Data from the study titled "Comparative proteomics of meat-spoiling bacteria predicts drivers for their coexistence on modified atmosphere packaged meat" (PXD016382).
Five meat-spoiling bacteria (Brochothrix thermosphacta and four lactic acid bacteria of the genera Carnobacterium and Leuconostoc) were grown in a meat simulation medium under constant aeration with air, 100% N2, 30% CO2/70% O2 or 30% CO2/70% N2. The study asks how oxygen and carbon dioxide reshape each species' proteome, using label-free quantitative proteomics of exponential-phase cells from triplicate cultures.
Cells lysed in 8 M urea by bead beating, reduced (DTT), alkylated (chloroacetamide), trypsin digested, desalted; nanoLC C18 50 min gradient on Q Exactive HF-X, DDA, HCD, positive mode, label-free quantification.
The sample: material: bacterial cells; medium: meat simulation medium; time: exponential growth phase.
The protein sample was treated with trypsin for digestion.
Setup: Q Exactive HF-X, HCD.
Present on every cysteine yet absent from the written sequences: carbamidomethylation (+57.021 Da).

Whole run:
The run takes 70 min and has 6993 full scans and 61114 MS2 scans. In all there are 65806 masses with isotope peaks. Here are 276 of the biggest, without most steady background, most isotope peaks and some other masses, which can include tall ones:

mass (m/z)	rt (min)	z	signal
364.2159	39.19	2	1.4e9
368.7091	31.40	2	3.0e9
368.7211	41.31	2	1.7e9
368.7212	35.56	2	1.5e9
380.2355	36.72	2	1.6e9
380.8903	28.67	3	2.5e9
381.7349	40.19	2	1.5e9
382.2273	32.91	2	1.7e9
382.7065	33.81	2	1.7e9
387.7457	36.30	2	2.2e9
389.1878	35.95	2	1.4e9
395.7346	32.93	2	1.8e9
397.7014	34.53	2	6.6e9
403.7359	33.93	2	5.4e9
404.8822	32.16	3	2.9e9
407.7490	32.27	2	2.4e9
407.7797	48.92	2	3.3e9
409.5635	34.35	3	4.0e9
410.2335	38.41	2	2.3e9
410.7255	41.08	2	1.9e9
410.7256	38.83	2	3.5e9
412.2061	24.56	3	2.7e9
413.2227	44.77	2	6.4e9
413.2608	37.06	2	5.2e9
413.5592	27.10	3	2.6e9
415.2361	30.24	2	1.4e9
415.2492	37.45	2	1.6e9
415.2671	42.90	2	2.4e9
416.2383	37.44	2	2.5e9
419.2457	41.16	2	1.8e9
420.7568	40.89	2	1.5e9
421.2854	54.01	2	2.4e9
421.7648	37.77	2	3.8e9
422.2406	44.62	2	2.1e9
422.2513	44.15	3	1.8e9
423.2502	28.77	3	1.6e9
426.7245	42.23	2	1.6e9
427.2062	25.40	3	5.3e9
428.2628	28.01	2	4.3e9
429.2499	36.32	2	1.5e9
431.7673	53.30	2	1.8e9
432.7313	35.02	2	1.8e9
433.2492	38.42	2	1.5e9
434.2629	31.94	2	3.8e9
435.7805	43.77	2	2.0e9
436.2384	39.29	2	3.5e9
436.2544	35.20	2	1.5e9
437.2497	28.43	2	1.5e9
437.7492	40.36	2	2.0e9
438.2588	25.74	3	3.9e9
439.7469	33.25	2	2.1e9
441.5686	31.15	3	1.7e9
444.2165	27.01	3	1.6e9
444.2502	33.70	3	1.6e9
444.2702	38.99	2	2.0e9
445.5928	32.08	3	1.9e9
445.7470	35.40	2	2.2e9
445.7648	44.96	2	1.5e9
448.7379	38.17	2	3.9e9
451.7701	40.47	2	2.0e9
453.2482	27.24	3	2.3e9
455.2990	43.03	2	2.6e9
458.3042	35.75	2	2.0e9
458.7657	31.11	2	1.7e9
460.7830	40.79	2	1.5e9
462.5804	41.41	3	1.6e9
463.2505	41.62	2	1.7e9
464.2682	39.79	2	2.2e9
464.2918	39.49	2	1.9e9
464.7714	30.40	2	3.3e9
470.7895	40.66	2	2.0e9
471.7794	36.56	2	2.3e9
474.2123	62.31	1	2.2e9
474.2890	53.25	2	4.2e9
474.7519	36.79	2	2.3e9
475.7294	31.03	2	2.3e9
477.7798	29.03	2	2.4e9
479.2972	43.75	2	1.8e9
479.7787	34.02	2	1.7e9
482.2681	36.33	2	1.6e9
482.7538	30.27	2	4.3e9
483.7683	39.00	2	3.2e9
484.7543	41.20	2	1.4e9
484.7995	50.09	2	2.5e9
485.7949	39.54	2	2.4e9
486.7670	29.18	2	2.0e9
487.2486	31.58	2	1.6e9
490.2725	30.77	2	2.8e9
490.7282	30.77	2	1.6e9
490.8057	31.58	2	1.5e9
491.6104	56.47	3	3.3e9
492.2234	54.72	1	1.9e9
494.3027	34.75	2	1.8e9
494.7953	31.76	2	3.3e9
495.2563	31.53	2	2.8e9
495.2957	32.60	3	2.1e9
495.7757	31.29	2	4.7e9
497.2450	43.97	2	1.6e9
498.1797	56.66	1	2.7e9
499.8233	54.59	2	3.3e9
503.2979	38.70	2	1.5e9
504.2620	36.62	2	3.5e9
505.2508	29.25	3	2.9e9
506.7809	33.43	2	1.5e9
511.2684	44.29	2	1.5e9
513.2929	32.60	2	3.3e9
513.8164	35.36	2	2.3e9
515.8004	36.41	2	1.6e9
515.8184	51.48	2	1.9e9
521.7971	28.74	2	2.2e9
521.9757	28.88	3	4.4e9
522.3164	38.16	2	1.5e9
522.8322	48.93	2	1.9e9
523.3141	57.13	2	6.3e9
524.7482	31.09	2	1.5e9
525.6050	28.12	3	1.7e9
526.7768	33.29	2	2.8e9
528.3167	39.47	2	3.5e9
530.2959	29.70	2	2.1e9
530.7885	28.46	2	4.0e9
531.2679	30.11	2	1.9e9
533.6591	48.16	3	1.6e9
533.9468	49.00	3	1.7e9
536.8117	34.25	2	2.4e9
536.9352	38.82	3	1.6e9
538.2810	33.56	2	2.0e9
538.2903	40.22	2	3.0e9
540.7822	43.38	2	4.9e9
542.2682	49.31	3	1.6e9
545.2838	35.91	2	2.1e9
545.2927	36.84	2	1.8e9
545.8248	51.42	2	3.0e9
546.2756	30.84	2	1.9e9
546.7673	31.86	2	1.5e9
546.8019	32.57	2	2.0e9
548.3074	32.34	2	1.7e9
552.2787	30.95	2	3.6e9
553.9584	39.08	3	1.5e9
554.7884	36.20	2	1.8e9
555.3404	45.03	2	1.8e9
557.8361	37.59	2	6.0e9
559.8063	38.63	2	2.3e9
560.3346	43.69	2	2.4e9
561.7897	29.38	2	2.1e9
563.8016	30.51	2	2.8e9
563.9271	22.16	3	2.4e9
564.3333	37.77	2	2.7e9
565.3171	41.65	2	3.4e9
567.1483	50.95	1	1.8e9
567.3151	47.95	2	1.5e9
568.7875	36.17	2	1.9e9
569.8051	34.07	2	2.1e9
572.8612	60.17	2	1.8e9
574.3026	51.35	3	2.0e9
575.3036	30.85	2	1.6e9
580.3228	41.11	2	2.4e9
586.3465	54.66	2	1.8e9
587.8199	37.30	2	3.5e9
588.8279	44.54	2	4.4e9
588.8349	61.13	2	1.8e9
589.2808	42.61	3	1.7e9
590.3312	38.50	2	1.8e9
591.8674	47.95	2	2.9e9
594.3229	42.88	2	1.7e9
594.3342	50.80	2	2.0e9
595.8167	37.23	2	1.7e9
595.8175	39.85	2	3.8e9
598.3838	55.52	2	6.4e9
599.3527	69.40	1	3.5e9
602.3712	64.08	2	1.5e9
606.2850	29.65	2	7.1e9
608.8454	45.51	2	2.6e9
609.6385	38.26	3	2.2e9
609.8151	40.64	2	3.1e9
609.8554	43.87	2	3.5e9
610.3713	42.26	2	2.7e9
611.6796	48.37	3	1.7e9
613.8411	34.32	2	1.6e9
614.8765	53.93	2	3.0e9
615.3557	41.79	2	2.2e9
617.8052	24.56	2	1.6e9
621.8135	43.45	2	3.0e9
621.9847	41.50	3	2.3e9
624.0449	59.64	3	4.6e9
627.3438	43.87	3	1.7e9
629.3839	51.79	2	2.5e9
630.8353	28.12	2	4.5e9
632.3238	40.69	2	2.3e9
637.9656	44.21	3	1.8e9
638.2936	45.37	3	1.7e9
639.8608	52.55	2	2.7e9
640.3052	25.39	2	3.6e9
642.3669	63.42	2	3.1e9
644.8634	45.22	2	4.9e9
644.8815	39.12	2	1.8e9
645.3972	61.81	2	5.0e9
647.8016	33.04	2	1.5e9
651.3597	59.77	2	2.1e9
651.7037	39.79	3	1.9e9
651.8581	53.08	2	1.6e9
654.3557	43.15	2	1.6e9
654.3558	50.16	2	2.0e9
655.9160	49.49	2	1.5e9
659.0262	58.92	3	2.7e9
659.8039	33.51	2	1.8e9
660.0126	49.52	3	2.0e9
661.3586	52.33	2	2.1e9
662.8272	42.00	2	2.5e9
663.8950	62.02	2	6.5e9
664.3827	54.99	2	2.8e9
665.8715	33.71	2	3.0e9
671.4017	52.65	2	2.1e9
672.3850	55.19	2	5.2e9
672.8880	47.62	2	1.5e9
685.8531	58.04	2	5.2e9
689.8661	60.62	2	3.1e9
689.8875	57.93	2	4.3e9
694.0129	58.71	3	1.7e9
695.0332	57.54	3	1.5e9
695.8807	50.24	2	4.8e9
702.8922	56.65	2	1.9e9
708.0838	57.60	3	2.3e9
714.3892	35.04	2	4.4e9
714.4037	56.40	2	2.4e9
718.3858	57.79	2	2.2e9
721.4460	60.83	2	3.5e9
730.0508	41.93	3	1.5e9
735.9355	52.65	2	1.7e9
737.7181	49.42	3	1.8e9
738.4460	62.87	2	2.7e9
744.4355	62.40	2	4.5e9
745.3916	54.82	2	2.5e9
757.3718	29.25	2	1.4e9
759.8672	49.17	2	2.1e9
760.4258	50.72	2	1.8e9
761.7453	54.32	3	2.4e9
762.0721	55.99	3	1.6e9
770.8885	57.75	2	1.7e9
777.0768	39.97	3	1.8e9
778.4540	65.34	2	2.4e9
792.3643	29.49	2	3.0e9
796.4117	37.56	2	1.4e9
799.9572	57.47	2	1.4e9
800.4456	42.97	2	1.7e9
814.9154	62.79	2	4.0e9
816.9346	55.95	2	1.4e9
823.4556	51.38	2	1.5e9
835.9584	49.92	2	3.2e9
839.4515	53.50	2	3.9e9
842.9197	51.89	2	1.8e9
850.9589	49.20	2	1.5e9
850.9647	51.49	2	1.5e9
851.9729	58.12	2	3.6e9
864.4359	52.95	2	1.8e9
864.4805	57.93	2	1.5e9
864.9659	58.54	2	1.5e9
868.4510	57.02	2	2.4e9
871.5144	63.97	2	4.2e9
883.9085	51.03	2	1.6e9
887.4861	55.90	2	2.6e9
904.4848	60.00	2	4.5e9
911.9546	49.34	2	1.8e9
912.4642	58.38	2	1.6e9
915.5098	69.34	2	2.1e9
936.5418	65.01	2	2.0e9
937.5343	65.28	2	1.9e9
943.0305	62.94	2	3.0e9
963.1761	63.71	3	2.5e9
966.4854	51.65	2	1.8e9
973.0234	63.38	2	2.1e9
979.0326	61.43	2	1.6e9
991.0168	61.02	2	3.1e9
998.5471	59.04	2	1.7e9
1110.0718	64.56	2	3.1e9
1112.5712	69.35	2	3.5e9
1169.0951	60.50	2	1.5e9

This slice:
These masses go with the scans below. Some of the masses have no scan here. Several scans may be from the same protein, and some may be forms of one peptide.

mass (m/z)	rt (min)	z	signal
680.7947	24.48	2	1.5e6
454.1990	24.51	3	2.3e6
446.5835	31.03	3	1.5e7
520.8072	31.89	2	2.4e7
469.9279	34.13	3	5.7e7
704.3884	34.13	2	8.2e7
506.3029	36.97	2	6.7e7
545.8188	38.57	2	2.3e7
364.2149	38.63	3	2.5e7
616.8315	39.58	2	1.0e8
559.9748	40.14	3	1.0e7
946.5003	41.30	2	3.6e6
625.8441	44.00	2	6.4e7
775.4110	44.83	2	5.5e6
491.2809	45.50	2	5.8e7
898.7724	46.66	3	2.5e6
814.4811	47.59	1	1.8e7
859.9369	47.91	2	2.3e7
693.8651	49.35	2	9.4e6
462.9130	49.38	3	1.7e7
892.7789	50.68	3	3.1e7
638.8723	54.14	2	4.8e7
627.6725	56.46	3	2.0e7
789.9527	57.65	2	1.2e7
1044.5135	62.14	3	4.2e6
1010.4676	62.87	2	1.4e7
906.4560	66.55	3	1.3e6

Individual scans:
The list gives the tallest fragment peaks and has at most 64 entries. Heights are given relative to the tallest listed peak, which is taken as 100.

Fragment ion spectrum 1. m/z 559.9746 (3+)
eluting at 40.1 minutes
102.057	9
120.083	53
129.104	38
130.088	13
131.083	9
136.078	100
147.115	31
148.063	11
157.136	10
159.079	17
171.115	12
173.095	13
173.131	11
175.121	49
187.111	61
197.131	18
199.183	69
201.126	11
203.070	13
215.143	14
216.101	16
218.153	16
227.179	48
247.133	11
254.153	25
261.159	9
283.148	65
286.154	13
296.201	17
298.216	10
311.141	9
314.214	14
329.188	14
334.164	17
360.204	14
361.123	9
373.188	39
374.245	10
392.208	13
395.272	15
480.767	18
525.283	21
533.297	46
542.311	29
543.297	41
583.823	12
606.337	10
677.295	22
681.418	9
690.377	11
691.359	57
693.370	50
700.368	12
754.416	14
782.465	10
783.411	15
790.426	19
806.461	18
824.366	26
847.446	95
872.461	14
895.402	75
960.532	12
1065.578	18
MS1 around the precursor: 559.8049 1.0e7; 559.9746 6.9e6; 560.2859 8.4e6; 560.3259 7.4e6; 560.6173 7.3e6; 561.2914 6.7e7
Proposed peptide: KQVADSATAISTNIMK
ID confidence: probable, 90%
Alternative assignments: none
From: Protein DltD (dltD, A0A7Z8CYP8)
Peak assignments:
147.115,y(1) +K
606.337,y(5)
693.370,y(6) +S
806.461,y(7) +I
700.368,b(7)
872.461,b(9) +TA
129.104,y(1)-H2O
130.088,y(1)-NH3
960.532,y(9)-H2O
480.767,y(9)-H2O++
120.083,b(2)-H2O++
783.411,b(8)-H2O
392.208,b(8)-H2O++
Likely also present: GTIGVCEAIAK (2+, m/z 559.81): b(2) 159.079, y(2) 218.153, b(4) 329.188, y(6) 691.359, y(7) 790.426, y(8) 847.446

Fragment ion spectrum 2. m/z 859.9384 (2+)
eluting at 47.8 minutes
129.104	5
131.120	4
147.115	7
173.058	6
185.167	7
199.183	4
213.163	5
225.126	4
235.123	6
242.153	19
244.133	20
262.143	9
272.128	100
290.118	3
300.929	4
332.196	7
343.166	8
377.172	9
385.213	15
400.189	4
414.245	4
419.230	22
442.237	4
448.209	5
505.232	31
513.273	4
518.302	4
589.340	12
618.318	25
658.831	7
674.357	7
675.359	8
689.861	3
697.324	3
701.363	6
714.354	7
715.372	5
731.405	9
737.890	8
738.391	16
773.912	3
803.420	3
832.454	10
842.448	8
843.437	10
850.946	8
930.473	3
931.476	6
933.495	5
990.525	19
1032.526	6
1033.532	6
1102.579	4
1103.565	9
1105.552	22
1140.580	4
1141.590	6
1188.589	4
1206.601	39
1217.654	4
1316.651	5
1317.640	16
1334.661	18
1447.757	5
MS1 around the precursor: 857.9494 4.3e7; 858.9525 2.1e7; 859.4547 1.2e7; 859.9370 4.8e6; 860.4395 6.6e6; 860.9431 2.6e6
Proposed peptide: DGVIQTDGTTILGADDK
ID confidence: confident, 99%
Alternative assignments: none
From: Peptidase M20 dimerisation domain-containing protein (CKN69_12570, A0A2R8A1I9)
Peak assignments:
147.115,y(1) +K
262.143,y(2) +D
377.172,y(3) +D
448.209,y(4) +A
505.232,y(5) +G
618.318,y(6) +L
731.405,y(7) +I
832.454,y(8) +T
933.495,y(9) +T
990.525,y(10) +G
1105.552,y(11) +D
1206.601,y(12) +T
1334.661,y(13) +Q
1447.757,y(14) +I
773.912,y(15)++ +V
173.058,b(2) +DG
272.128,b(3) +V
385.213,b(4) +I
513.273,b(5) +Q
129.104,y(1)-H2O
1188.589,y(12)-H2O
1316.651,y(13)-H2O
1317.640,y(13)-NH3
658.831,y(13)-H2O++
715.372,y(14)-H2O++
244.133,a(3)
185.167,internal VI-CO
213.163,internal VI
242.153,internal IQ

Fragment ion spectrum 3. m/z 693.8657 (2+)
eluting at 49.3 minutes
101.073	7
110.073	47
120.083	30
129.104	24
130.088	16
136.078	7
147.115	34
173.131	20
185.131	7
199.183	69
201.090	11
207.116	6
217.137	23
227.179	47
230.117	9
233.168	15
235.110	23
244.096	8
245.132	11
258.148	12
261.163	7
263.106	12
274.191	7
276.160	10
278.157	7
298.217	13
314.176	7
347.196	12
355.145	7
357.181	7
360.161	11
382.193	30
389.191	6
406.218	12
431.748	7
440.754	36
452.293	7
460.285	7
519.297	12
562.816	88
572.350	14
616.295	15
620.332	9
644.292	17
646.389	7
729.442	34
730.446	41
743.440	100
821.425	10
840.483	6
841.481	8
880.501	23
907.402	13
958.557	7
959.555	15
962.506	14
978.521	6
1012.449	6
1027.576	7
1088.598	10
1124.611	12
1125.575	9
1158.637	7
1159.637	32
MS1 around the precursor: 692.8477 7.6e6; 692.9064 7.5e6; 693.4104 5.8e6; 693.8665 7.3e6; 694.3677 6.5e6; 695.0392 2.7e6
Proposed peptide: FDPFHPSVLAEK
ID confidence: confident, 99%
Alternative assignments: none
From: Protein DltD (dltD, A0A7Z8CYP8)
Peak assignments:
147.115,y(1) +K
276.160,y(2) +E
347.196,y(3) +A
460.285,y(4) +L
646.389,y(6) +SV
743.440,y(7) +P
880.501,y(8) +H
440.754,y(8)++
1027.576,y(9) +F
562.816,y(10)++ +P
620.332,y(11)++ +D
263.106,b(2) +FD
360.161,b(3) +P
644.292,b(5) +FH
129.104,y(1)-H2O
130.088,y(1)-NH3
258.148,y(2)-H2O
431.748,y(8)-H2O++
235.110,a(2)
616.295,a(5)
185.131,internal LA
201.090,internal AE
217.137,internal PF-CO
245.132,internal PF
314.176,internal LAE
382.193,internal PFH
110.073,imm H
120.083,imm F
Likely also present: ILAETQPLIQMK (2+, m/z 692.91): b(2) 227.179, y(2) 278.157, b(3) 298.217, y(3) 406.218, y(6) 729.442, y(8) 958.557, y(10) 1158.637

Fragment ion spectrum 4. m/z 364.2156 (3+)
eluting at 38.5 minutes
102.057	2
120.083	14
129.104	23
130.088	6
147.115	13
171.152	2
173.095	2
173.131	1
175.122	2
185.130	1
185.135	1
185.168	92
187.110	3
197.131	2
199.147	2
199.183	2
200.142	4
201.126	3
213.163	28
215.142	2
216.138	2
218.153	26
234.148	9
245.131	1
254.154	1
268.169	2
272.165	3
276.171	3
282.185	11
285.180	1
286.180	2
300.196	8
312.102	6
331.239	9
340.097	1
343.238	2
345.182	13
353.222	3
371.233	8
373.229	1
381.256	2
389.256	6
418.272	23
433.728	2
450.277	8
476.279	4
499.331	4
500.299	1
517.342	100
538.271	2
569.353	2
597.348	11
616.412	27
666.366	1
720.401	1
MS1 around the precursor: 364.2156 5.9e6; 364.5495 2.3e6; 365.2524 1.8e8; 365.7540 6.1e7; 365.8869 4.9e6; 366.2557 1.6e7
Proposed peptide: ELKPFLESK
ID confidence: confident, 99%
Alternative assignments: none
From: Protein DltD (dltD, A0A7Z8CYP8)
Peak assignments:
147.115,y(1) +K
234.148,y(2) +S
476.279,y(4) +LE
720.401,y(6) +PF
371.233,b(3) +ELK
129.104,y(1)-H2O
130.088,y(1)-NH3
216.138,y(2)-H2O
345.182,y(3)-H2O
173.095,y(3)-H2O++
353.222,b(3)-H2O
450.277,b(4)-H2O
597.348,b(5)-H2O
102.057,a(1)
215.142,a(2)
343.238,a(3)
120.083,imm F

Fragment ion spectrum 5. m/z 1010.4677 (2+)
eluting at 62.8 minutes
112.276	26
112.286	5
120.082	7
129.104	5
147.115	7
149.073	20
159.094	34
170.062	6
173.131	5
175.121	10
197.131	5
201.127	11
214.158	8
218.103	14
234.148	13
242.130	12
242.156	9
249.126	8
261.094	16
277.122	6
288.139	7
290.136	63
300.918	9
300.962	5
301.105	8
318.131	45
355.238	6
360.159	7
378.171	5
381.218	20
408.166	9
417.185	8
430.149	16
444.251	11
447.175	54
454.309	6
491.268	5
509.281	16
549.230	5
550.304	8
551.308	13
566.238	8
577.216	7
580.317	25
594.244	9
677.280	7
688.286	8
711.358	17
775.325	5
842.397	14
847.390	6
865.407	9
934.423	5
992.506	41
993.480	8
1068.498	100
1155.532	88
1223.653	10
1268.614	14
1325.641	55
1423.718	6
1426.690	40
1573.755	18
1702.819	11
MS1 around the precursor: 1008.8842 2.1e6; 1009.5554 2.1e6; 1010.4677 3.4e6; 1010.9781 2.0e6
Proposed peptide: WMEFTGLSPEMMAQFSK
ID confidence: confident, 99%
Alternative assignments: none
From: Protein DltD (dltD, A0A7Z8CYP8)
Peak assignments:
147.115,y(1) +K
234.148,y(2) +S
381.218,y(3) +F
509.281,y(4) +Q
580.317,y(5) +A
711.358,y(6) +M
842.397,y(7) +M
1068.498,y(9) +PE
1155.532,y(10) +S
1268.614,y(11) +L
1325.641,y(12) +G
1426.690,y(13) +T
1573.755,y(14) +F
318.131,b(2) +WM
447.175,b(3) +E
594.244,b(4) +F
865.407,b(7) +TGL
129.104,y(1)-H2O
491.268,y(4)-H2O
677.280,b(5)-H2O
847.390,b(7)-H2O
934.423,b(8)-H2O
290.136,a(2)
173.131,internal LS-CO
201.127,internal LS
249.126,internal FT
261.094,internal ME
277.122,internal EF
360.159,internal EFT-H2O
378.171,internal EFT
408.166,internal MEF
688.286,internal PEMMAQ
120.082,imm F
159.094,imm W

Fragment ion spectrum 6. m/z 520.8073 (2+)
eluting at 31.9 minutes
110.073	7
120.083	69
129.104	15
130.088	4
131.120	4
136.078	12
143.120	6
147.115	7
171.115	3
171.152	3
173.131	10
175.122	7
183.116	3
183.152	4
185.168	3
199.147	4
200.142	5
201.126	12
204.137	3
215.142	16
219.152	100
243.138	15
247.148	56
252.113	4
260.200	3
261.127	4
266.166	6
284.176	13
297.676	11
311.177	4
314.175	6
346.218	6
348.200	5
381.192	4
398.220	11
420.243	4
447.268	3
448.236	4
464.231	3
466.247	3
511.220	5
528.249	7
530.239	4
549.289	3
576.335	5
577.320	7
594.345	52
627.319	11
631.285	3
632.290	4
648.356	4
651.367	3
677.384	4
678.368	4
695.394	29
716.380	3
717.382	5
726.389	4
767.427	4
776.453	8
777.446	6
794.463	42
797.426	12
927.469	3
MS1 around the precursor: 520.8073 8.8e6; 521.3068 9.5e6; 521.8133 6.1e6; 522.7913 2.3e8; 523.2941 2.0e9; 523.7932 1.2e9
Proposed peptide: FVVTPVNHK
ID confidence: confident, 99%
Alternative assignments: none
From: Protein DltD (dltD, A0A7Z8CYP8)
Peak assignments:
147.115,y(1) +K
284.176,y(2) +H
398.220,y(3) +N
594.345,y(5) +PV
297.676,y(5)++
695.394,y(6) +T
348.200,y(6)++
794.463,y(7) +V
247.148,b(2) +FV
346.218,b(3) +V
447.268,b(4) +T
129.104,y(1)-H2O
130.088,y(1)-NH3
266.166,y(2)-H2O
381.192,y(3)-NH3
577.320,y(5)-NH3
677.384,y(6)-H2O
678.368,y(6)-NH3
776.453,y(7)-H2O
219.152,a(2)
171.152,internal VV-CO
173.131,internal VT-CO
183.116,internal VT-H2O
199.147,internal VV
201.126,internal VT
252.113,internal NH
311.177,internal PVN
448.236,internal PVNH
110.073,imm H
120.083,imm F

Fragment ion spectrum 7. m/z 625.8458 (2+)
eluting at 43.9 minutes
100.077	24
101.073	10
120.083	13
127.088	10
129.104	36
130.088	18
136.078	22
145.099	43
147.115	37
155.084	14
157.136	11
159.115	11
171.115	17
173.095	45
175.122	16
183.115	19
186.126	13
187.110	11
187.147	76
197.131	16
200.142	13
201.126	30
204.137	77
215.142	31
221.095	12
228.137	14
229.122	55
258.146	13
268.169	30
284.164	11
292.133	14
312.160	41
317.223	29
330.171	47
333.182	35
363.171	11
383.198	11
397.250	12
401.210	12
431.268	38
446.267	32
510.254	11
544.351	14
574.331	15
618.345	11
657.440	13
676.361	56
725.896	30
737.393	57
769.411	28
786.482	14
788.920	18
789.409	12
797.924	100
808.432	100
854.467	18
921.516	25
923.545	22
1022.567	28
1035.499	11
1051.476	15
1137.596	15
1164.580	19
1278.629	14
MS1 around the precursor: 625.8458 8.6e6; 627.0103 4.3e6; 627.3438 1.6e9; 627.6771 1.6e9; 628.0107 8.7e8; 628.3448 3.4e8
Proposed peptide: LDTLAYQIGEK
ID confidence: confident, 98%
Alternative assignments: none
From: Protein DltD (dltD, A0A7Z8CYP8)
Peak assignments:
147.115,y(1) +K
333.182,y(3) +GE
446.267,y(4) +I
574.331,y(5) +Q
737.393,y(6) +Y
808.432,y(7) +A
921.516,y(8) +L
1022.567,y(9) +T
1137.596,y(10) +D
229.122,b(2) +LD
330.171,b(3) +T
129.104,y(1)-H2O
130.088,y(1)-NH3
258.146,y(2)-H2O
312.160,b(3)-H2O
201.126,a(2)
363.171,internal AYQ
401.210,internal DTLA
101.073,imm Q
136.078,imm Y

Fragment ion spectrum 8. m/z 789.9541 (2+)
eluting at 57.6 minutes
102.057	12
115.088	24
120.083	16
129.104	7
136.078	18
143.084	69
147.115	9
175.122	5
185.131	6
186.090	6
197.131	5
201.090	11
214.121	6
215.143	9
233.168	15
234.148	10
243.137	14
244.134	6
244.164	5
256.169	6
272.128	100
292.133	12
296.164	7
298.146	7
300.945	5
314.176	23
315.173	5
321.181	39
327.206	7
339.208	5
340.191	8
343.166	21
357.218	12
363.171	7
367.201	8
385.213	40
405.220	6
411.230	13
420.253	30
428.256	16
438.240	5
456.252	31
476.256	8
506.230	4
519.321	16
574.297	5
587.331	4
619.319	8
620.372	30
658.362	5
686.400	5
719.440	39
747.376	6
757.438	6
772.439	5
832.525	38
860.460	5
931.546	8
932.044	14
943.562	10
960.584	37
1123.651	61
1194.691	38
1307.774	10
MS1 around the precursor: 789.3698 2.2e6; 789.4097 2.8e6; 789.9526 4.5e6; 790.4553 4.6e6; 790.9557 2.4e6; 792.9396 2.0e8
Proposed peptide: AAELAYQIVTVVSSK
ID confidence: confident, 99%
Alternative assignments: none
From: Peptidase M20 dimerisation domain-containing protein (CKN69_12570, A0A2R8A1I9)
Peak assignments:
147.115,y(1) +K
234.148,y(2) +S
321.181,y(3) +S
420.253,y(4) +V
519.321,y(5) +V
620.372,y(6) +T
719.440,y(7) +V
832.525,y(8) +I
960.584,y(9) +Q
1123.651,y(10) +Y
1194.691,y(11) +A
1307.774,y(12) +L
143.084,b(2) +AA
272.128,b(3) +E
385.213,b(4) +L
456.252,b(5) +A
619.319,b(6) +Y
747.376,b(7) +Q
860.460,b(8) +I
129.104,y(1)-H2O
943.562,y(9)-NH3
367.201,b(4)-H2O
438.240,b(5)-H2O
115.088,a(2)
244.134,a(3)
357.218,a(4)
428.256,a(5)
185.131,internal LA
201.090,internal AE
215.143,internal EL-CO
243.137,internal EL
292.133,internal YQ
296.164,internal AEL-H2O
314.176,internal AEL
363.171,internal AYQ
405.220,internal YQI
476.256,internal LAYQ
102.057,imm E
136.078,imm Y

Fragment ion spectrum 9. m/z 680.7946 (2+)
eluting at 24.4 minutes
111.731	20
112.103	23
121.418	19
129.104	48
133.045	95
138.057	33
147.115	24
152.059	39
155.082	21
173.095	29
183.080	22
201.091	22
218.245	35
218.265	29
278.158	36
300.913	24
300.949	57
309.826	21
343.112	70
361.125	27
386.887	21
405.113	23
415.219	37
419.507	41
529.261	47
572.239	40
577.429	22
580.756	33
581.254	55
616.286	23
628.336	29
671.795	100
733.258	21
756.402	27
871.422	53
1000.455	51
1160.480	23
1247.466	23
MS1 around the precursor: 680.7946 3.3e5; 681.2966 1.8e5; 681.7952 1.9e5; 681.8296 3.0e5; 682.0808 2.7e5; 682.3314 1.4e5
Proposed peptide: EACEN[Deamidated]QVNHMK
ID confidence: probable, 95%
Alternative assignments: none
From: Peptidase M20 dimerisation domain-containing protein (CKN69_12570, A0A2R8A1I9)
Peak assignments:
147.115,y(1) +K
278.158,y(2) +M
415.219,y(3) +H
529.261,y(4) +N
628.336,y(5) +V
756.402,y(6) +Q
871.422,y(7) +N[Deamidated]
1000.455,y(8) +E
1160.480,y(9) +C
580.756,y(9)++
201.091,b(2) +EA
361.125,b(3) +C
733.258,b(6) +EN[Deamidated]Q
129.104,y(1)-H2O
572.239,y(9)-NH3++
183.080,b(2)-H2O
343.112,b(3)-H2O
173.095,a(2)
671.795,prec-H2O++
405.113,internal CEN[Deamidated]
133.045,imm C(cam)

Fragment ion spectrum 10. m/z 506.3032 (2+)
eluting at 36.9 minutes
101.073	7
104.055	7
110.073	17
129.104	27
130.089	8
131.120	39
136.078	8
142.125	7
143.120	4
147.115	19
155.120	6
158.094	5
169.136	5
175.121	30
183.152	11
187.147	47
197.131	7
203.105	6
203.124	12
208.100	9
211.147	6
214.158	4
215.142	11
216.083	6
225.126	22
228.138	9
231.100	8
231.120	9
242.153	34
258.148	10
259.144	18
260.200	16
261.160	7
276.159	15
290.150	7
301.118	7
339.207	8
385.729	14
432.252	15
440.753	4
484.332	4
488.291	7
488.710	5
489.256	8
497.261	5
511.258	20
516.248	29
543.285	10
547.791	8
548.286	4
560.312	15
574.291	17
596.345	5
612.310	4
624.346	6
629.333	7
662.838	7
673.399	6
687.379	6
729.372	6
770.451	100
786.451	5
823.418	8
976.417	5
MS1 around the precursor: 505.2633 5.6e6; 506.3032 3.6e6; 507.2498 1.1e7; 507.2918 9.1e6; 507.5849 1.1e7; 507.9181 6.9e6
Proposed peptide: IQPIQGDLK
ID confidence: confident, 99%
Alternative assignments: none
From: Protein DltD (dltD, A0A7Z8CYP8)
Peak assignments:
147.115,y(1) +K
260.200,y(2) +L
432.252,y(4) +GD
560.312,y(5) +Q
673.399,y(6) +I
770.451,y(7) +P
385.729,y(7)++
242.153,b(2) +IQ
339.207,b(3) +P
129.104,y(1)-H2O
130.089,y(1)-NH3
543.285,y(5)-NH3
440.753,y(8)-H2O++
225.126,b(2)-NH3
214.158,a(2)
301.118,internal QGD
511.258,internal PIQGD
624.346,internal PIQGDL
101.073,imm Q

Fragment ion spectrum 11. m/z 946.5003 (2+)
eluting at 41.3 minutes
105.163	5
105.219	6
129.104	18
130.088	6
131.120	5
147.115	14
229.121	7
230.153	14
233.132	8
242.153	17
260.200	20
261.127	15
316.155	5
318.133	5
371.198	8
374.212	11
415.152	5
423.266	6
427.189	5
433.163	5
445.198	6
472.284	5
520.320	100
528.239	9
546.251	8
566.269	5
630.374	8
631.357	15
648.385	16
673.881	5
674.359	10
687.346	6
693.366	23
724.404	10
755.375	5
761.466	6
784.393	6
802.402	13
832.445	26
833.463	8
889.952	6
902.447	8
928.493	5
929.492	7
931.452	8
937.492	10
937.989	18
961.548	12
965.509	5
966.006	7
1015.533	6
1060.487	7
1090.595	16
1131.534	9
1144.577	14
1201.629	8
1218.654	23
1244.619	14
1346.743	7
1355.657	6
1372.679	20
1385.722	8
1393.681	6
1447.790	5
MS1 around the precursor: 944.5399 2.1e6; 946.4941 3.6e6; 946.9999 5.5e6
Proposed peptide: IDSETKQEEAIQPYLK
ID confidence: confident, 99%
Alternative assignments: none
From: Peptidase M20 dimerisation domain-containing protein (CKN69_12570, A0A2R8A1I9)
Peak assignments:
147.115,y(1) +K
260.200,y(2) +L
423.266,y(3) +Y
520.320,y(4) +P
648.385,y(5) +Q
761.466,y(6) +I
961.548,y(8) +EA
1090.595,y(9) +E
1218.654,y(10) +Q
1346.743,y(11) +K
673.881,y(11)++
1447.790,y(12) +T
724.404,y(12)++
832.445,y(14)++ +SE
889.952,y(15)++ +D
229.121,b(2) +ID
316.155,b(3) +S
445.198,b(4) +E
546.251,b(5) +T
802.402,b(7) +KQ
931.452,b(8) +E
1060.487,b(9) +E
1131.534,b(10) +A
566.269,b(10)++
1244.619,b(11) +I
1372.679,b(12) +Q
129.104,y(1)-H2O
130.088,y(1)-NH3
631.357,y(5)-NH3
1201.629,y(10)-NH3
427.189,b(4)-H2O
528.239,b(5)-H2O
784.393,b(7)-H2O
1355.657,b(12)-NH3
937.492,prec-H2O++
937.989,prec-NH3++
230.153,internal TK
233.132,internal PY-CO
242.153,internal IQ
261.127,internal PY
318.133,internal SET
374.212,internal PYL
433.163,internal DSET

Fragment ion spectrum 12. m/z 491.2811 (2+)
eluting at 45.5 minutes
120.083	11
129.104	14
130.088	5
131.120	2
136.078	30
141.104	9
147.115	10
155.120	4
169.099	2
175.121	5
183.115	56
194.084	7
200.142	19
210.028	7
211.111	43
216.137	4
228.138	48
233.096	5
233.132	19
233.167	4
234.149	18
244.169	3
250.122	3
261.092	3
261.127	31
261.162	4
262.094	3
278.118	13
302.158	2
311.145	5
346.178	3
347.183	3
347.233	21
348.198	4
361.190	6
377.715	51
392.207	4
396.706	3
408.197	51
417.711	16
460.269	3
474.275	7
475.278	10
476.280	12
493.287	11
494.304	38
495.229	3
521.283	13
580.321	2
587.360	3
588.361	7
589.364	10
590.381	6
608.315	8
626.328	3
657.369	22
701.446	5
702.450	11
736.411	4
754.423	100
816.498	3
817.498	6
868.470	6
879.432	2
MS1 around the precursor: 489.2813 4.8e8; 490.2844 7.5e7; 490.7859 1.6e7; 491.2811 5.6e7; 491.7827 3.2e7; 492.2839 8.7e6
Proposed peptide: LNPYFLSK
ID confidence: confident, 99%
Alternative assignments: none
From: Protein DltD (dltD, A0A7Z8CYP8)
Peak assignments:
147.115,y(1) +K
234.149,y(2) +S
347.233,y(3) +L
494.304,y(4) +F
657.369,y(5) +Y
754.423,y(6) +P
377.715,y(6)++
868.470,y(7) +N
228.138,b(2) +LN
129.104,y(1)-H2O
130.088,y(1)-NH3
216.137,y(2)-H2O
736.411,y(6)-H2O
211.111,b(2)-NH3
200.142,a(2)
233.132,internal PY-CO
233.167,internal FL-CO
261.127,internal PY
261.162,internal FL
311.145,internal YF
348.198,internal FLS
408.197,internal PYF
521.283,internal PYFL
608.315,internal PYFLS
120.083,imm F
136.078,imm Y

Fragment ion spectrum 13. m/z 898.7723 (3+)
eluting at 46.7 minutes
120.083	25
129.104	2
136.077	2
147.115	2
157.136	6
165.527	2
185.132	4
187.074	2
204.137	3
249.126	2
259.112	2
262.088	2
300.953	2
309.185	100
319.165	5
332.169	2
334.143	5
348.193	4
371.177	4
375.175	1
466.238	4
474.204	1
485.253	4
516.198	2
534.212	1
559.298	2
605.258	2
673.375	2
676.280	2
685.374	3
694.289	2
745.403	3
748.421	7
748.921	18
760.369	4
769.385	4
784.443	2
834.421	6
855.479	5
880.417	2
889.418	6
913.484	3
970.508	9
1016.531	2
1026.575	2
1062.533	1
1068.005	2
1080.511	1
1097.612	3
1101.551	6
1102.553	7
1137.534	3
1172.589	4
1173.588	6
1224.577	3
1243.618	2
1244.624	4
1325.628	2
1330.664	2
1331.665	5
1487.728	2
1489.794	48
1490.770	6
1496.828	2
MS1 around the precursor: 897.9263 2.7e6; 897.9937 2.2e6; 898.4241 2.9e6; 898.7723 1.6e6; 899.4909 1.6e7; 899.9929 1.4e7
Proposed peptide: AIM[Oxidation]NLGIHPNYQTSGGGSDANIFN[Deamidated]GK as its M+1 isotope
ID confidence: possible, 45%
Alternative assignments: none
From: Peptidase M20 dimerisation domain-containing protein (CKN69_12570, A0A2R8A1I9), if the peptide is right
Peak assignments:
147.115,y(1) +K
204.137,y(2) +G
319.165,y(3) +N[Deamidated]
466.238,y(4) +F
1080.511,y(11)
1137.534,y(12) +G
1224.577,y(13) +S
1325.628,y(14) +T
1068.005,y(21)++
185.132,b(2) +AI
332.169,b(3) +M[Oxidation]
559.298,b(5) +NL
129.104,y(1)-H2O
157.136,a(2)
120.083,imm F
136.077,imm Y

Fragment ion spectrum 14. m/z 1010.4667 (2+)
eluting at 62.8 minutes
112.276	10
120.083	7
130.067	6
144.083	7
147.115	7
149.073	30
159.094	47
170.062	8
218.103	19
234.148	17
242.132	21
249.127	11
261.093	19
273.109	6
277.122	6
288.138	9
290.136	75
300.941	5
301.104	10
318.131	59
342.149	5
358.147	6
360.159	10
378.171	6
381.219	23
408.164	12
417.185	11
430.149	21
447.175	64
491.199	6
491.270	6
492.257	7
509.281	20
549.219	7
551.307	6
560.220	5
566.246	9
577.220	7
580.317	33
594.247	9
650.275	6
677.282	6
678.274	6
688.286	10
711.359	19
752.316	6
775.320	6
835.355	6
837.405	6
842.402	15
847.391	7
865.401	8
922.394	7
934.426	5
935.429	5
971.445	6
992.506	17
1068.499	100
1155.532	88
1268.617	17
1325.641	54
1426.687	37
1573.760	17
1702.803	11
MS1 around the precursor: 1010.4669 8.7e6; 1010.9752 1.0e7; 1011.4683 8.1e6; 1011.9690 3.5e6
Same precursor as scan 5 and at about the same time. The peaks in common include that scan's y(6), y(7), y(9), y(10), y(11), y(12), y(13) and y(14).
Proposed peptide: WMEFTGLSPEMMAQFSK
ID confidence: confident, 99%
Alternative assignments: none
From: Protein DltD (dltD, A0A7Z8CYP8)
Peak assignments:
147.115,y(1) +K
234.148,y(2) +S
381.219,y(3) +F
509.281,y(4) +Q
580.317,y(5) +A
711.359,y(6) +M
842.402,y(7) +M
971.445,y(8) +E
1068.499,y(9) +P
1155.532,y(10) +S
1268.617,y(11) +L
1325.641,y(12) +G
1426.687,y(13) +T
1573.760,y(14) +F
1702.803,y(15) +E
318.131,b(2) +WM
447.175,b(3) +E
594.247,b(4) +F
752.316,b(6) +TG
865.401,b(7) +L
491.270,y(4)-H2O
492.257,y(4)-NH3
677.282,b(5)-H2O
847.391,b(7)-H2O
934.426,b(8)-H2O
290.136,a(2)
837.405,a(7)
249.127,internal FT
261.093,internal ME
277.122,internal EF
358.147,internal PEM
360.159,internal EFT-H2O
378.171,internal EFT
408.164,internal MEF
688.286,internal PEMMAQ
120.083,imm F
159.094,imm W
935.429,b(8)-H2O isotope

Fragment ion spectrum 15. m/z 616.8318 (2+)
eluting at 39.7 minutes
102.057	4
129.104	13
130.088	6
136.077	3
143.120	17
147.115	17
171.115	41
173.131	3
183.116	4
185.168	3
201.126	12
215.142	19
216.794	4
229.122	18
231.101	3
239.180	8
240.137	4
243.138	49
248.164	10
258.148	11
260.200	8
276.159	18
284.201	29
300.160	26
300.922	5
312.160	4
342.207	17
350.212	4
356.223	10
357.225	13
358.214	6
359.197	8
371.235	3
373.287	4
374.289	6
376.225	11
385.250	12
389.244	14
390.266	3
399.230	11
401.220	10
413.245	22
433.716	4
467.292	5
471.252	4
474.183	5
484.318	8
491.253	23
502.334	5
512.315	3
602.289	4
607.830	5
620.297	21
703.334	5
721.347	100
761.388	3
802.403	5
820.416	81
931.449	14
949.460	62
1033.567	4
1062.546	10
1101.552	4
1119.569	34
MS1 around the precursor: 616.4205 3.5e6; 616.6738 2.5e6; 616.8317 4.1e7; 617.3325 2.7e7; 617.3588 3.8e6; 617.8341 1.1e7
Proposed peptide: LGLEVTEDQTK
ID confidence: confident, 99%
Alternative assignments: none
From: Peptidase M20 dimerisation domain-containing protein (CKN69_12570, A0A2R8A1I9)
Peak assignments:
147.115,y(1) +K
248.164,y(2) +T
376.225,y(3) +Q
491.253,y(4) +D
620.297,y(5) +E
721.347,y(6) +T
820.416,y(7) +V
949.460,y(8) +E
1062.546,y(9) +L
1119.569,y(10) +G
171.115,b(2) +LG
284.201,b(3) +L
413.245,b(4) +E
512.315,b(5) +V
129.104,y(1)-H2O
130.088,y(1)-NH3
358.214,y(3)-H2O
359.197,y(3)-NH3
602.289,y(5)-H2O
703.334,y(6)-H2O
802.403,y(7)-H2O
931.449,y(8)-H2O
1101.552,y(10)-H2O
143.120,a(2)
385.250,a(4)
484.318,a(5)
607.830,prec-H2O++
173.131,internal VT-CO
183.116,internal VT-H2O
201.126,internal VT
215.142,internal LE-CO
229.122,internal EV
231.101,internal TE
243.138,internal LE
300.160,internal GLE
342.207,internal LEV
399.230,internal GLEV
102.057,imm E

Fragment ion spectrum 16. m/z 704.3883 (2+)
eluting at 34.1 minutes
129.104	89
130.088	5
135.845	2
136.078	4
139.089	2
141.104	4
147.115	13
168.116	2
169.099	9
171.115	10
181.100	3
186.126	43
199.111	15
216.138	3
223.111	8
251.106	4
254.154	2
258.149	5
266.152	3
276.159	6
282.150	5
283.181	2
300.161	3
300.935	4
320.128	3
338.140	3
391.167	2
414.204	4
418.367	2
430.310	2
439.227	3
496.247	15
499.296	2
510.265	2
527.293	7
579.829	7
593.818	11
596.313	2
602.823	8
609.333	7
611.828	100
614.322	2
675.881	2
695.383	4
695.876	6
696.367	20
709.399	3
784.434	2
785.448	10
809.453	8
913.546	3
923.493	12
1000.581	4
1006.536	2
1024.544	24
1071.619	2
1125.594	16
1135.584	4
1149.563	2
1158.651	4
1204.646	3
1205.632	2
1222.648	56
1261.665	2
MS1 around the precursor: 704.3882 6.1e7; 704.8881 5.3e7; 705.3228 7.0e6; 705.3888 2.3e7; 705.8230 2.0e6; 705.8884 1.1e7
Proposed peptide: GKPTTNLSIGYEK
ID confidence: confident, 99%
Alternative assignments: none
From: Peptidase M20 dimerisation domain-containing protein (CKN69_12570, A0A2R8A1I9)
Peak assignments:
147.115,y(1) +K
276.159,y(2) +E
439.227,y(3) +Y
496.247,y(4) +G
609.333,y(5) +I
696.367,y(6) +S
809.453,y(7) +L
923.493,y(8) +N
1024.544,y(9) +T
1125.594,y(10) +T
1222.648,y(11) +P
611.828,y(11)++
675.881,y(12)++ +K
186.126,b(2) +GK
283.181,b(3) +P
1261.665,b(12)
129.104,y(1)-H2O
130.088,y(1)-NH3
258.149,y(2)-H2O
1006.536,y(9)-H2O
1204.646,y(11)-H2O
1205.632,y(11)-NH3
602.823,y(11)-H2O++
168.116,b(2)-H2O
169.099,b(2)-NH3
266.152,b(3)-NH3
695.383,prec-H2O++
695.876,prec-NH3++
171.115,internal IG
181.100,internal PT-H2O
199.111,internal PT
282.150,internal PTT-H2O
300.161,internal PTT
414.204,internal PTTN
527.293,internal PTTNL
614.322,internal PTTNLS
136.078,imm Y
Likely also present: SYSASKPEELGIK (2+, m/z 704.88): b(2) 251.106, b(3) 338.140, y(4) 430.310, y(7) 785.448, y(8) 913.546, y(9) 1000.581, y(10) 1071.619, b(11) 1149.563, y(11) 1158.651

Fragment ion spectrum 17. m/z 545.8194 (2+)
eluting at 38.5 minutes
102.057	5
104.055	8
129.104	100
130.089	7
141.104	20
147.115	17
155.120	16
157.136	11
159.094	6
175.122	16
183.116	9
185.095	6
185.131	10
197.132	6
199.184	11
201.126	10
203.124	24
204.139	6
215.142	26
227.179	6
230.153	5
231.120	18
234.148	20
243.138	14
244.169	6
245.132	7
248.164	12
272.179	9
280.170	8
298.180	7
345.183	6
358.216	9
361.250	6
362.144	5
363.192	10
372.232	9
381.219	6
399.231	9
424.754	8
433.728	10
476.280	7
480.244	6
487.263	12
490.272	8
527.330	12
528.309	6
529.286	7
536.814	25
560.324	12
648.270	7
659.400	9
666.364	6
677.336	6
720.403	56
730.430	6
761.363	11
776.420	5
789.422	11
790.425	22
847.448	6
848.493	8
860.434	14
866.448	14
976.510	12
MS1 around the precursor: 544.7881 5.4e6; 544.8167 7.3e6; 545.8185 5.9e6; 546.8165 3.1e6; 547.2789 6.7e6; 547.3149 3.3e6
Same neutral mass as scan 4, in a different charge state and at about the same time. Shared peaks include that scan's y(1), y(2), y(4) and y(6).
Proposed peptide: ELKPFLESK
ID confidence: confident, 99%
Alternative assignments: none
From: Protein DltD (dltD, A0A7Z8CYP8)
Peak assignments:
147.115,y(1) +K
234.148,y(2) +S
363.192,y(3) +E
476.280,y(4) +L
720.403,y(6) +PF
848.493,y(7) +K
424.754,y(7)++
243.138,b(2) +EL
129.104,y(1)-H2O
130.089,y(1)-NH3
345.183,y(3)-H2O
102.057,a(1)
215.142,a(2)
536.814,prec-H2O++
358.216,internal PFL
487.263,internal PFLE

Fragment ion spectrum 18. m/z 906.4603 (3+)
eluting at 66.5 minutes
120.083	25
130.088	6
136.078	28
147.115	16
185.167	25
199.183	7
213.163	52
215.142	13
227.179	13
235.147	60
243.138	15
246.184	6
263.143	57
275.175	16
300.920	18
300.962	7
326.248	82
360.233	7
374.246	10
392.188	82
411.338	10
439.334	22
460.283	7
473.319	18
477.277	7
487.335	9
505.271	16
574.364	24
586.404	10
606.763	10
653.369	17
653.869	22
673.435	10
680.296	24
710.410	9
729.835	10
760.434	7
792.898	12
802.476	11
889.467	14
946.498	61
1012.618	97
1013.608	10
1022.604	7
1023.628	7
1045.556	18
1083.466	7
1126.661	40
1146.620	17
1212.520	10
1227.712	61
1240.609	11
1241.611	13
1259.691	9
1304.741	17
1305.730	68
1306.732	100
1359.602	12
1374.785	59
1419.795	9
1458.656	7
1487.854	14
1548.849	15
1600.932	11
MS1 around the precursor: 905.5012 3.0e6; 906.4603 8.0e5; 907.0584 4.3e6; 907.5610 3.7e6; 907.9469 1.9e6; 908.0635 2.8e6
Proposed peptide: ESEMVHCPIEFVITVGEESGLVGAK
ID confidence: confident, 98%
Alternative assignments: none
From: Peptidase M20 dimerisation domain-containing protein (CKN69_12570, A0A2R8A1I9)
Peak assignments:
147.115,y(1) +K
275.175,y(3) +GA
374.246,y(4) +V
487.335,y(5) +L
760.434,y(8) +ESG
889.467,y(9) +E
946.498,y(10) +G
1045.556,y(11) +V
1146.620,y(12) +T
1259.691,y(13) +I
1083.466,b(9)
1212.520,b(10) +E
606.763,b(10)++
1359.602,b(11) +F
680.296,b(11)++
1458.656,b(12) +V
729.835,b(12)++
130.088,y(1)-NH3
1487.854,y(15)-H2O
1241.611,b(23)-H2O++
120.083,imm F
Likely also present: VILLFTNPIEVSQIVK (2+, m/z 907.06): b(2) 213.163, y(2) 246.184, b(3) 326.248, b(4) 439.334, y(5) 574.364, b(5) 586.404, y(6) 673.435, y(7) 802.476, y(9) 1012.618, y(10) 1126.661, y(11) 1227.712, y(12) 1374.785

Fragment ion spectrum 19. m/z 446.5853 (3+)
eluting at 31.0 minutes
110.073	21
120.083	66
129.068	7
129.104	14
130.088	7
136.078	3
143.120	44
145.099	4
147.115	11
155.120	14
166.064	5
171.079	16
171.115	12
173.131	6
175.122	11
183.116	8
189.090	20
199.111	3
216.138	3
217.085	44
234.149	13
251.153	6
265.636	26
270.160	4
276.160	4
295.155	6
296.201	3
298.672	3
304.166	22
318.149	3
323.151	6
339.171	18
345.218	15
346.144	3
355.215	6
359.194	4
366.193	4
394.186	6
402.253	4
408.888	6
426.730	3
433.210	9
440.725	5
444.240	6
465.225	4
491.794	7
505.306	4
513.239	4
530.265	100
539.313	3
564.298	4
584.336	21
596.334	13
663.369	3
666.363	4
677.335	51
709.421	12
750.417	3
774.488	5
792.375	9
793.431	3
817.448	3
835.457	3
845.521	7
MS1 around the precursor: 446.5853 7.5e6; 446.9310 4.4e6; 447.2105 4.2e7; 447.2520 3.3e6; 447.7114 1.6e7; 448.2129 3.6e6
Proposed peptide: IHTVHEYIPTK
ID confidence: probable, 90%
Alternative assignments: none
From: Peptidase M20 dimerisation domain-containing protein (CKN69_12570, A0A2R8A1I9)
Peak assignments:
147.115,y(1) +K
345.218,y(3) +PT
750.417,y(6) +EYI
444.240,y(7)++ +H
408.888,y(10)+++ +HTV
251.153,b(2) +IH
359.194,b(6)++
440.725,b(7)++ +Y
129.104,y(1)-H2O
130.088,y(1)-NH3
110.073,imm H
136.078,imm Y

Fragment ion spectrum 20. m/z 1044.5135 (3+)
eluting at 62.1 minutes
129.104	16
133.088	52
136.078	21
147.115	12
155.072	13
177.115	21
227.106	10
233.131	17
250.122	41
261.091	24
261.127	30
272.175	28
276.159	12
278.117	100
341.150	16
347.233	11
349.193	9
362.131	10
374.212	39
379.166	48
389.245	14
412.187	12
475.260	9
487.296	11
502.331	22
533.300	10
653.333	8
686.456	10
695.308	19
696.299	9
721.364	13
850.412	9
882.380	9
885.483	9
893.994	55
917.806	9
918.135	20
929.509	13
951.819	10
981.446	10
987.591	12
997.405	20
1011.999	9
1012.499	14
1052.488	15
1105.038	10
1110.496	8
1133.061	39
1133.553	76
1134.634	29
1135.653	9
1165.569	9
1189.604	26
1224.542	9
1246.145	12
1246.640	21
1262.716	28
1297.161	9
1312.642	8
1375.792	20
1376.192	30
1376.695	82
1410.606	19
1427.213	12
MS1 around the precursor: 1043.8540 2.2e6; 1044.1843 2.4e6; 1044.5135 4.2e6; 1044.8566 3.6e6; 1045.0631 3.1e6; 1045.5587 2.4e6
Proposed peptide: NYTPYLIGN[Deamidated]AGSQSLTHFLAMEGMGESLK as its M+1 isotope
ID confidence: likely, 75%
Alternative assignments: NYTPYLIGNAGSQ[Deamidated]SLTHFLAMEGMGESLK as its M+1 isotope [unlikely, 10%]
From: Protein DltD (dltD, A0A7Z8CYP8)
Peak assignments for the first candidate:
147.115,y(1) +K
347.233,y(3) +SL
533.300,y(5) +GE
721.364,y(7) +GM
850.412,y(8) +E
981.446,y(9) +M
1052.488,y(10) +A
1312.642,y(12) +FL
1011.999,y(19)++
1105.038,y(21)++ +N[Deamidated]A
1133.553,y(22)++ +G
1376.695,y(26)++
1427.213,y(27)++ +T
278.117,b(2) +NY
379.166,b(3) +T
1165.569,b(11)
129.104,y(1)-H2O
261.091,b(2)-NH3
250.122,a(2)
374.212,internal PYL
475.260,internal TPYL
487.296,internal PYLI
136.078,imm Y
1012.499,y(19)++ isotope

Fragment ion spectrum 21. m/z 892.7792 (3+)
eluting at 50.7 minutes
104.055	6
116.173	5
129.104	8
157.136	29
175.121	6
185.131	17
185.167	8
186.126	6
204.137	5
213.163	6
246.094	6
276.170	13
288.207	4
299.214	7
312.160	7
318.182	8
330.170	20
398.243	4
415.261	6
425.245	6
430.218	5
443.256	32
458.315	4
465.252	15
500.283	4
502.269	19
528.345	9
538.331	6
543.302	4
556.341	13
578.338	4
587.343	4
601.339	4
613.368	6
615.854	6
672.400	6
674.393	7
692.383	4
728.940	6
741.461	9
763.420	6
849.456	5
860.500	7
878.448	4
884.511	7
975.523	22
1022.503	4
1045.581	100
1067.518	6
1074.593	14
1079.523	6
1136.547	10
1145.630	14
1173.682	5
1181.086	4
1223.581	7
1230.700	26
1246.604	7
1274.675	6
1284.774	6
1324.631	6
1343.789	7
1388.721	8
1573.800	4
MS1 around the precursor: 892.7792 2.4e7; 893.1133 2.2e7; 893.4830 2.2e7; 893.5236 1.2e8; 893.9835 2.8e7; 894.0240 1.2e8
Proposed peptide: AIMNLGIHPNYQTSGGGSDANIFNGK
ID confidence: confident, 99%
Alternative assignments: none
From: Peptidase M20 dimerisation domain-containing protein (CKN69_12570, A0A2R8A1I9)
Peak assignments:
204.137,y(2) +GK
318.182,y(3) +N
465.252,y(4) +F
578.338,y(5) +I
692.383,y(6) +N
763.420,y(7) +A
878.448,y(8) +D
1022.503,y(10) +GS
1079.523,y(11) +G
1136.547,y(12) +G
1223.581,y(13) +S
1324.631,y(14) +T
1067.518,y(21)++
1181.086,y(23)++ +NL
1246.604,y(24)++ +M
185.131,b(2) +AI
430.218,b(4) +MN
543.302,b(5) +L
129.104,y(1)-H2O
186.126,y(2)-H2O
157.136,a(2)
104.055,imm M
Likely also present: VIGQNEAVDSVTDAVIR (2+, m/z 893.49): y(1) 175.121, b(2) 213.163, y(2) 288.207, b(4) 398.243, y(4) 458.315, y(6) 674.393, y(8) 860.500, y(9) 975.523, y(10) 1074.593, y(11) 1145.630, y(12) 1274.675, y(13) 1388.721, y(15) 1573.800

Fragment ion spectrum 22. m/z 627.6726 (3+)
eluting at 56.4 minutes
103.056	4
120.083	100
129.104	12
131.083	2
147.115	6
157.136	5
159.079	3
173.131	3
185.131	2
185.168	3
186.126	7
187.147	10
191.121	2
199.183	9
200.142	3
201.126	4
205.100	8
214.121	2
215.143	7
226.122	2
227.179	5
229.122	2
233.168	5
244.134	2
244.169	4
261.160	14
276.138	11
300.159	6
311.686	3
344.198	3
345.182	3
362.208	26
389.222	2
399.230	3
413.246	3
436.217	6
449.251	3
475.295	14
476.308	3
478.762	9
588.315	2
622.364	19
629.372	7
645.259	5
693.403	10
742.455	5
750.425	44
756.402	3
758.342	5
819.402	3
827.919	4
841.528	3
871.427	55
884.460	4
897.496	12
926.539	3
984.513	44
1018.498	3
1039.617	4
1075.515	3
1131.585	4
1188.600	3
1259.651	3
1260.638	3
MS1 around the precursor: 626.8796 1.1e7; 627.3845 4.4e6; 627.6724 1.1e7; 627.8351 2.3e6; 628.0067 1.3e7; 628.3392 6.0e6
Proposed peptide: ILEREDDLFGAFITNK
ID confidence: confident, 99%
Alternative assignments: none
From: Protein DltD (dltD, A0A7Z8CYP8)
Peak assignments:
147.115,y(1) +K
261.160,y(2) +N
131.083,y(2)++
362.208,y(3) +T
475.295,y(4) +I
622.364,y(5) +F
311.686,y(5)++
693.403,y(6) +A
750.425,y(7) +G
897.496,y(8) +F
449.251,y(8)++
827.919,y(14)++
884.460,y(15)++ +L
227.179,b(2) +IL
756.402,b(6)
871.427,b(7) +D
436.217,b(7)++
984.513,b(8) +L
1131.585,b(9) +F
1188.600,b(10) +G
1259.651,b(11) +A
129.104,y(1)-H2O
244.134,y(2)-NH3
344.198,y(3)-H2O
345.182,y(3)-NH3
819.402,y(14)-NH3++
199.183,a(2)
187.147,internal IT-CO
201.126,internal DL-CO
205.100,internal FG
215.143,internal IT
229.122,internal DL
276.138,internal FGA
389.222,internal LFGA
120.083,imm F

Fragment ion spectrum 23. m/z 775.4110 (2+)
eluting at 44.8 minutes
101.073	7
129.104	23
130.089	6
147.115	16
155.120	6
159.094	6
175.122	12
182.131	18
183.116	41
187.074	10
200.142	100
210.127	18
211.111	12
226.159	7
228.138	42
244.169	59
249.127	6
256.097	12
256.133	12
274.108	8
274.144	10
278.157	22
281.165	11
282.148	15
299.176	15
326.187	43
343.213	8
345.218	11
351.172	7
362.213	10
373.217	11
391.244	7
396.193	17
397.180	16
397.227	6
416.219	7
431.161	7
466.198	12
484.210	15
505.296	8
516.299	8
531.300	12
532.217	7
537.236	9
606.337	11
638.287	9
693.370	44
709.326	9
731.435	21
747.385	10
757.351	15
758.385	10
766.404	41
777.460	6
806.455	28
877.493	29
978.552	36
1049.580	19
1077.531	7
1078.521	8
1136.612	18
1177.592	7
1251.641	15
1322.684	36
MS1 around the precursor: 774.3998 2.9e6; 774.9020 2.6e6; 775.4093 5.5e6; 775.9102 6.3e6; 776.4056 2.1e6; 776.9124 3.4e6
Against scan 1, this peptide measures about 128.09 Da lighter. The peaks in common include scan 1's y(1), y(5), y(6) and y(7).
Proposed peptide: QVADSATAISTNIMK
ID confidence: confident, 99%
Alternative assignments: none
From: Protein DltD (dltD, A0A7Z8CYP8)
Peak assignments:
147.115,y(1) +K
278.157,y(2) +M
391.244,y(3) +I
606.337,y(5) +TN
693.370,y(6) +S
806.455,y(7) +I
877.493,y(8) +A
978.552,y(9) +T
1049.580,y(10) +A
1136.612,y(11) +S
1251.641,y(12) +D
1322.684,y(13) +A
228.138,b(2) +QV
299.176,b(3) +A
129.104,y(1)-H2O
130.089,y(1)-NH3
210.127,b(2)-H2O
211.111,b(2)-NH3
281.165,b(3)-H2O
282.148,b(3)-NH3
396.193,b(4)-H2O
397.180,b(4)-NH3
484.210,b(5)-NH3
101.073,a(1)
200.142,a(2)
766.404,prec-H2O++
187.074,internal AD
256.097,internal ADS-H2O
274.108,internal ADS
416.219,internal ISTN

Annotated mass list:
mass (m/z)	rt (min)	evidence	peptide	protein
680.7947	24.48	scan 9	EACEN[Deamidated]QVNHMK	Peptidase M20 dimerisation domain-containing protein (A0A2R8A1I9)
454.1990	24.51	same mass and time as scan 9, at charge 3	EACEN[Deamidated]QVNHMK	Peptidase M20 dimerisation domain-containing protein (A0A2R8A1I9)
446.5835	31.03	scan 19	IHTVHEYIPTK	Peptidase M20 dimerisation domain-containing protein (A0A2R8A1I9)
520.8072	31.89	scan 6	FVVTPVNHK	dltD
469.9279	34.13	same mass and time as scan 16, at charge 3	GKPTTNLSIGYEK	Peptidase M20 dimerisation domain-containing protein (A0A2R8A1I9)
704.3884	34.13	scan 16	GKPTTNLSIGYEK	Peptidase M20 dimerisation domain-containing protein (A0A2R8A1I9)
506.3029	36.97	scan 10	IQPIQGDLK	dltD
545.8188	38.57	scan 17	ELKPFLESK	dltD
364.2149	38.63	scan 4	ELKPFLESK	dltD
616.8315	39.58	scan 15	LGLEVTEDQTK	Peptidase M20 dimerisation domain-containing protein (A0A2R8A1I9)
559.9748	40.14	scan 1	KQVADSATAISTNIMK	dltD
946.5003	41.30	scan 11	IDSETKQEEAIQPYLK	Peptidase M20 dimerisation domain-containing protein (A0A2R8A1I9)
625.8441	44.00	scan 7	LDTLAYQIGEK	dltD
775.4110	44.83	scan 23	QVADSATAISTNIMK	dltD
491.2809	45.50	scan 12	LNPYFLSK	dltD
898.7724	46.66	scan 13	AIM[Oxidation]NLGIHPNYQTSGGGSDANIFN[Deamidated]GK as its M+1 isotope (only a guess)	Peptidase M20 dimerisation domain-containing protein (A0A2R8A1I9), if the peptide is right
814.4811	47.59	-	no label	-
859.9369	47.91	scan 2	DGVIQTDGTTILGADDK	Peptidase M20 dimerisation domain-containing protein (A0A2R8A1I9)
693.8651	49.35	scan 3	FDPFHPSVLAEK	dltD
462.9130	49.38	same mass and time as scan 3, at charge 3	FDPFHPSVLAEK	dltD
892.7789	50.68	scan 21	AIMNLGIHPNYQTSGGGSDANIFNGK	Peptidase M20 dimerisation domain-containing protein (A0A2R8A1I9)
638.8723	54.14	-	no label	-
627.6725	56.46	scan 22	ILEREDDLFGAFITNK	dltD
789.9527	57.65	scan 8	AAELAYQIVTVVSSK	Peptidase M20 dimerisation domain-containing protein (A0A2R8A1I9)
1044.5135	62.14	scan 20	NYTPYLIGN[Deamidated]AGSQSLTHFLAMEGMGESLK as its M+1 isotope (uncertain)	dltD
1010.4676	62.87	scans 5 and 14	WMEFTGLSPEMMAQFSK	dltD
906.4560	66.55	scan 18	ESEMVHCPIEFVITVGEESGLVGAK	Peptidase M20 dimerisation domain-containing protein (A0A2R8A1I9)

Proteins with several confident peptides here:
- Scans 1, 3, 4, 5, 6, 7, 10, 12, 14, 17, 20, 22 and 23: 11 peptides of Protein DltD (dltD, A0A7Z8CYP8). These scans cover residues 35-50, 76-87, 91-119, 211-226, 247-257, 275-283, 316-341, 384-392 and 401-408 of its 420 residues.
- Scans 2, 8, 9, 11, 15, 16, 18, 19 and 21: 9 peptides of Peptidase M20 dimerisation domain-containing protein (CKN69_12570, A0A2R8A1I9). These scans cover residues 18-33, 39-49, 93-109, 124-148, 255-265, 305-354 and 359-373 of its 373 residues. Scan 13 may belong here too.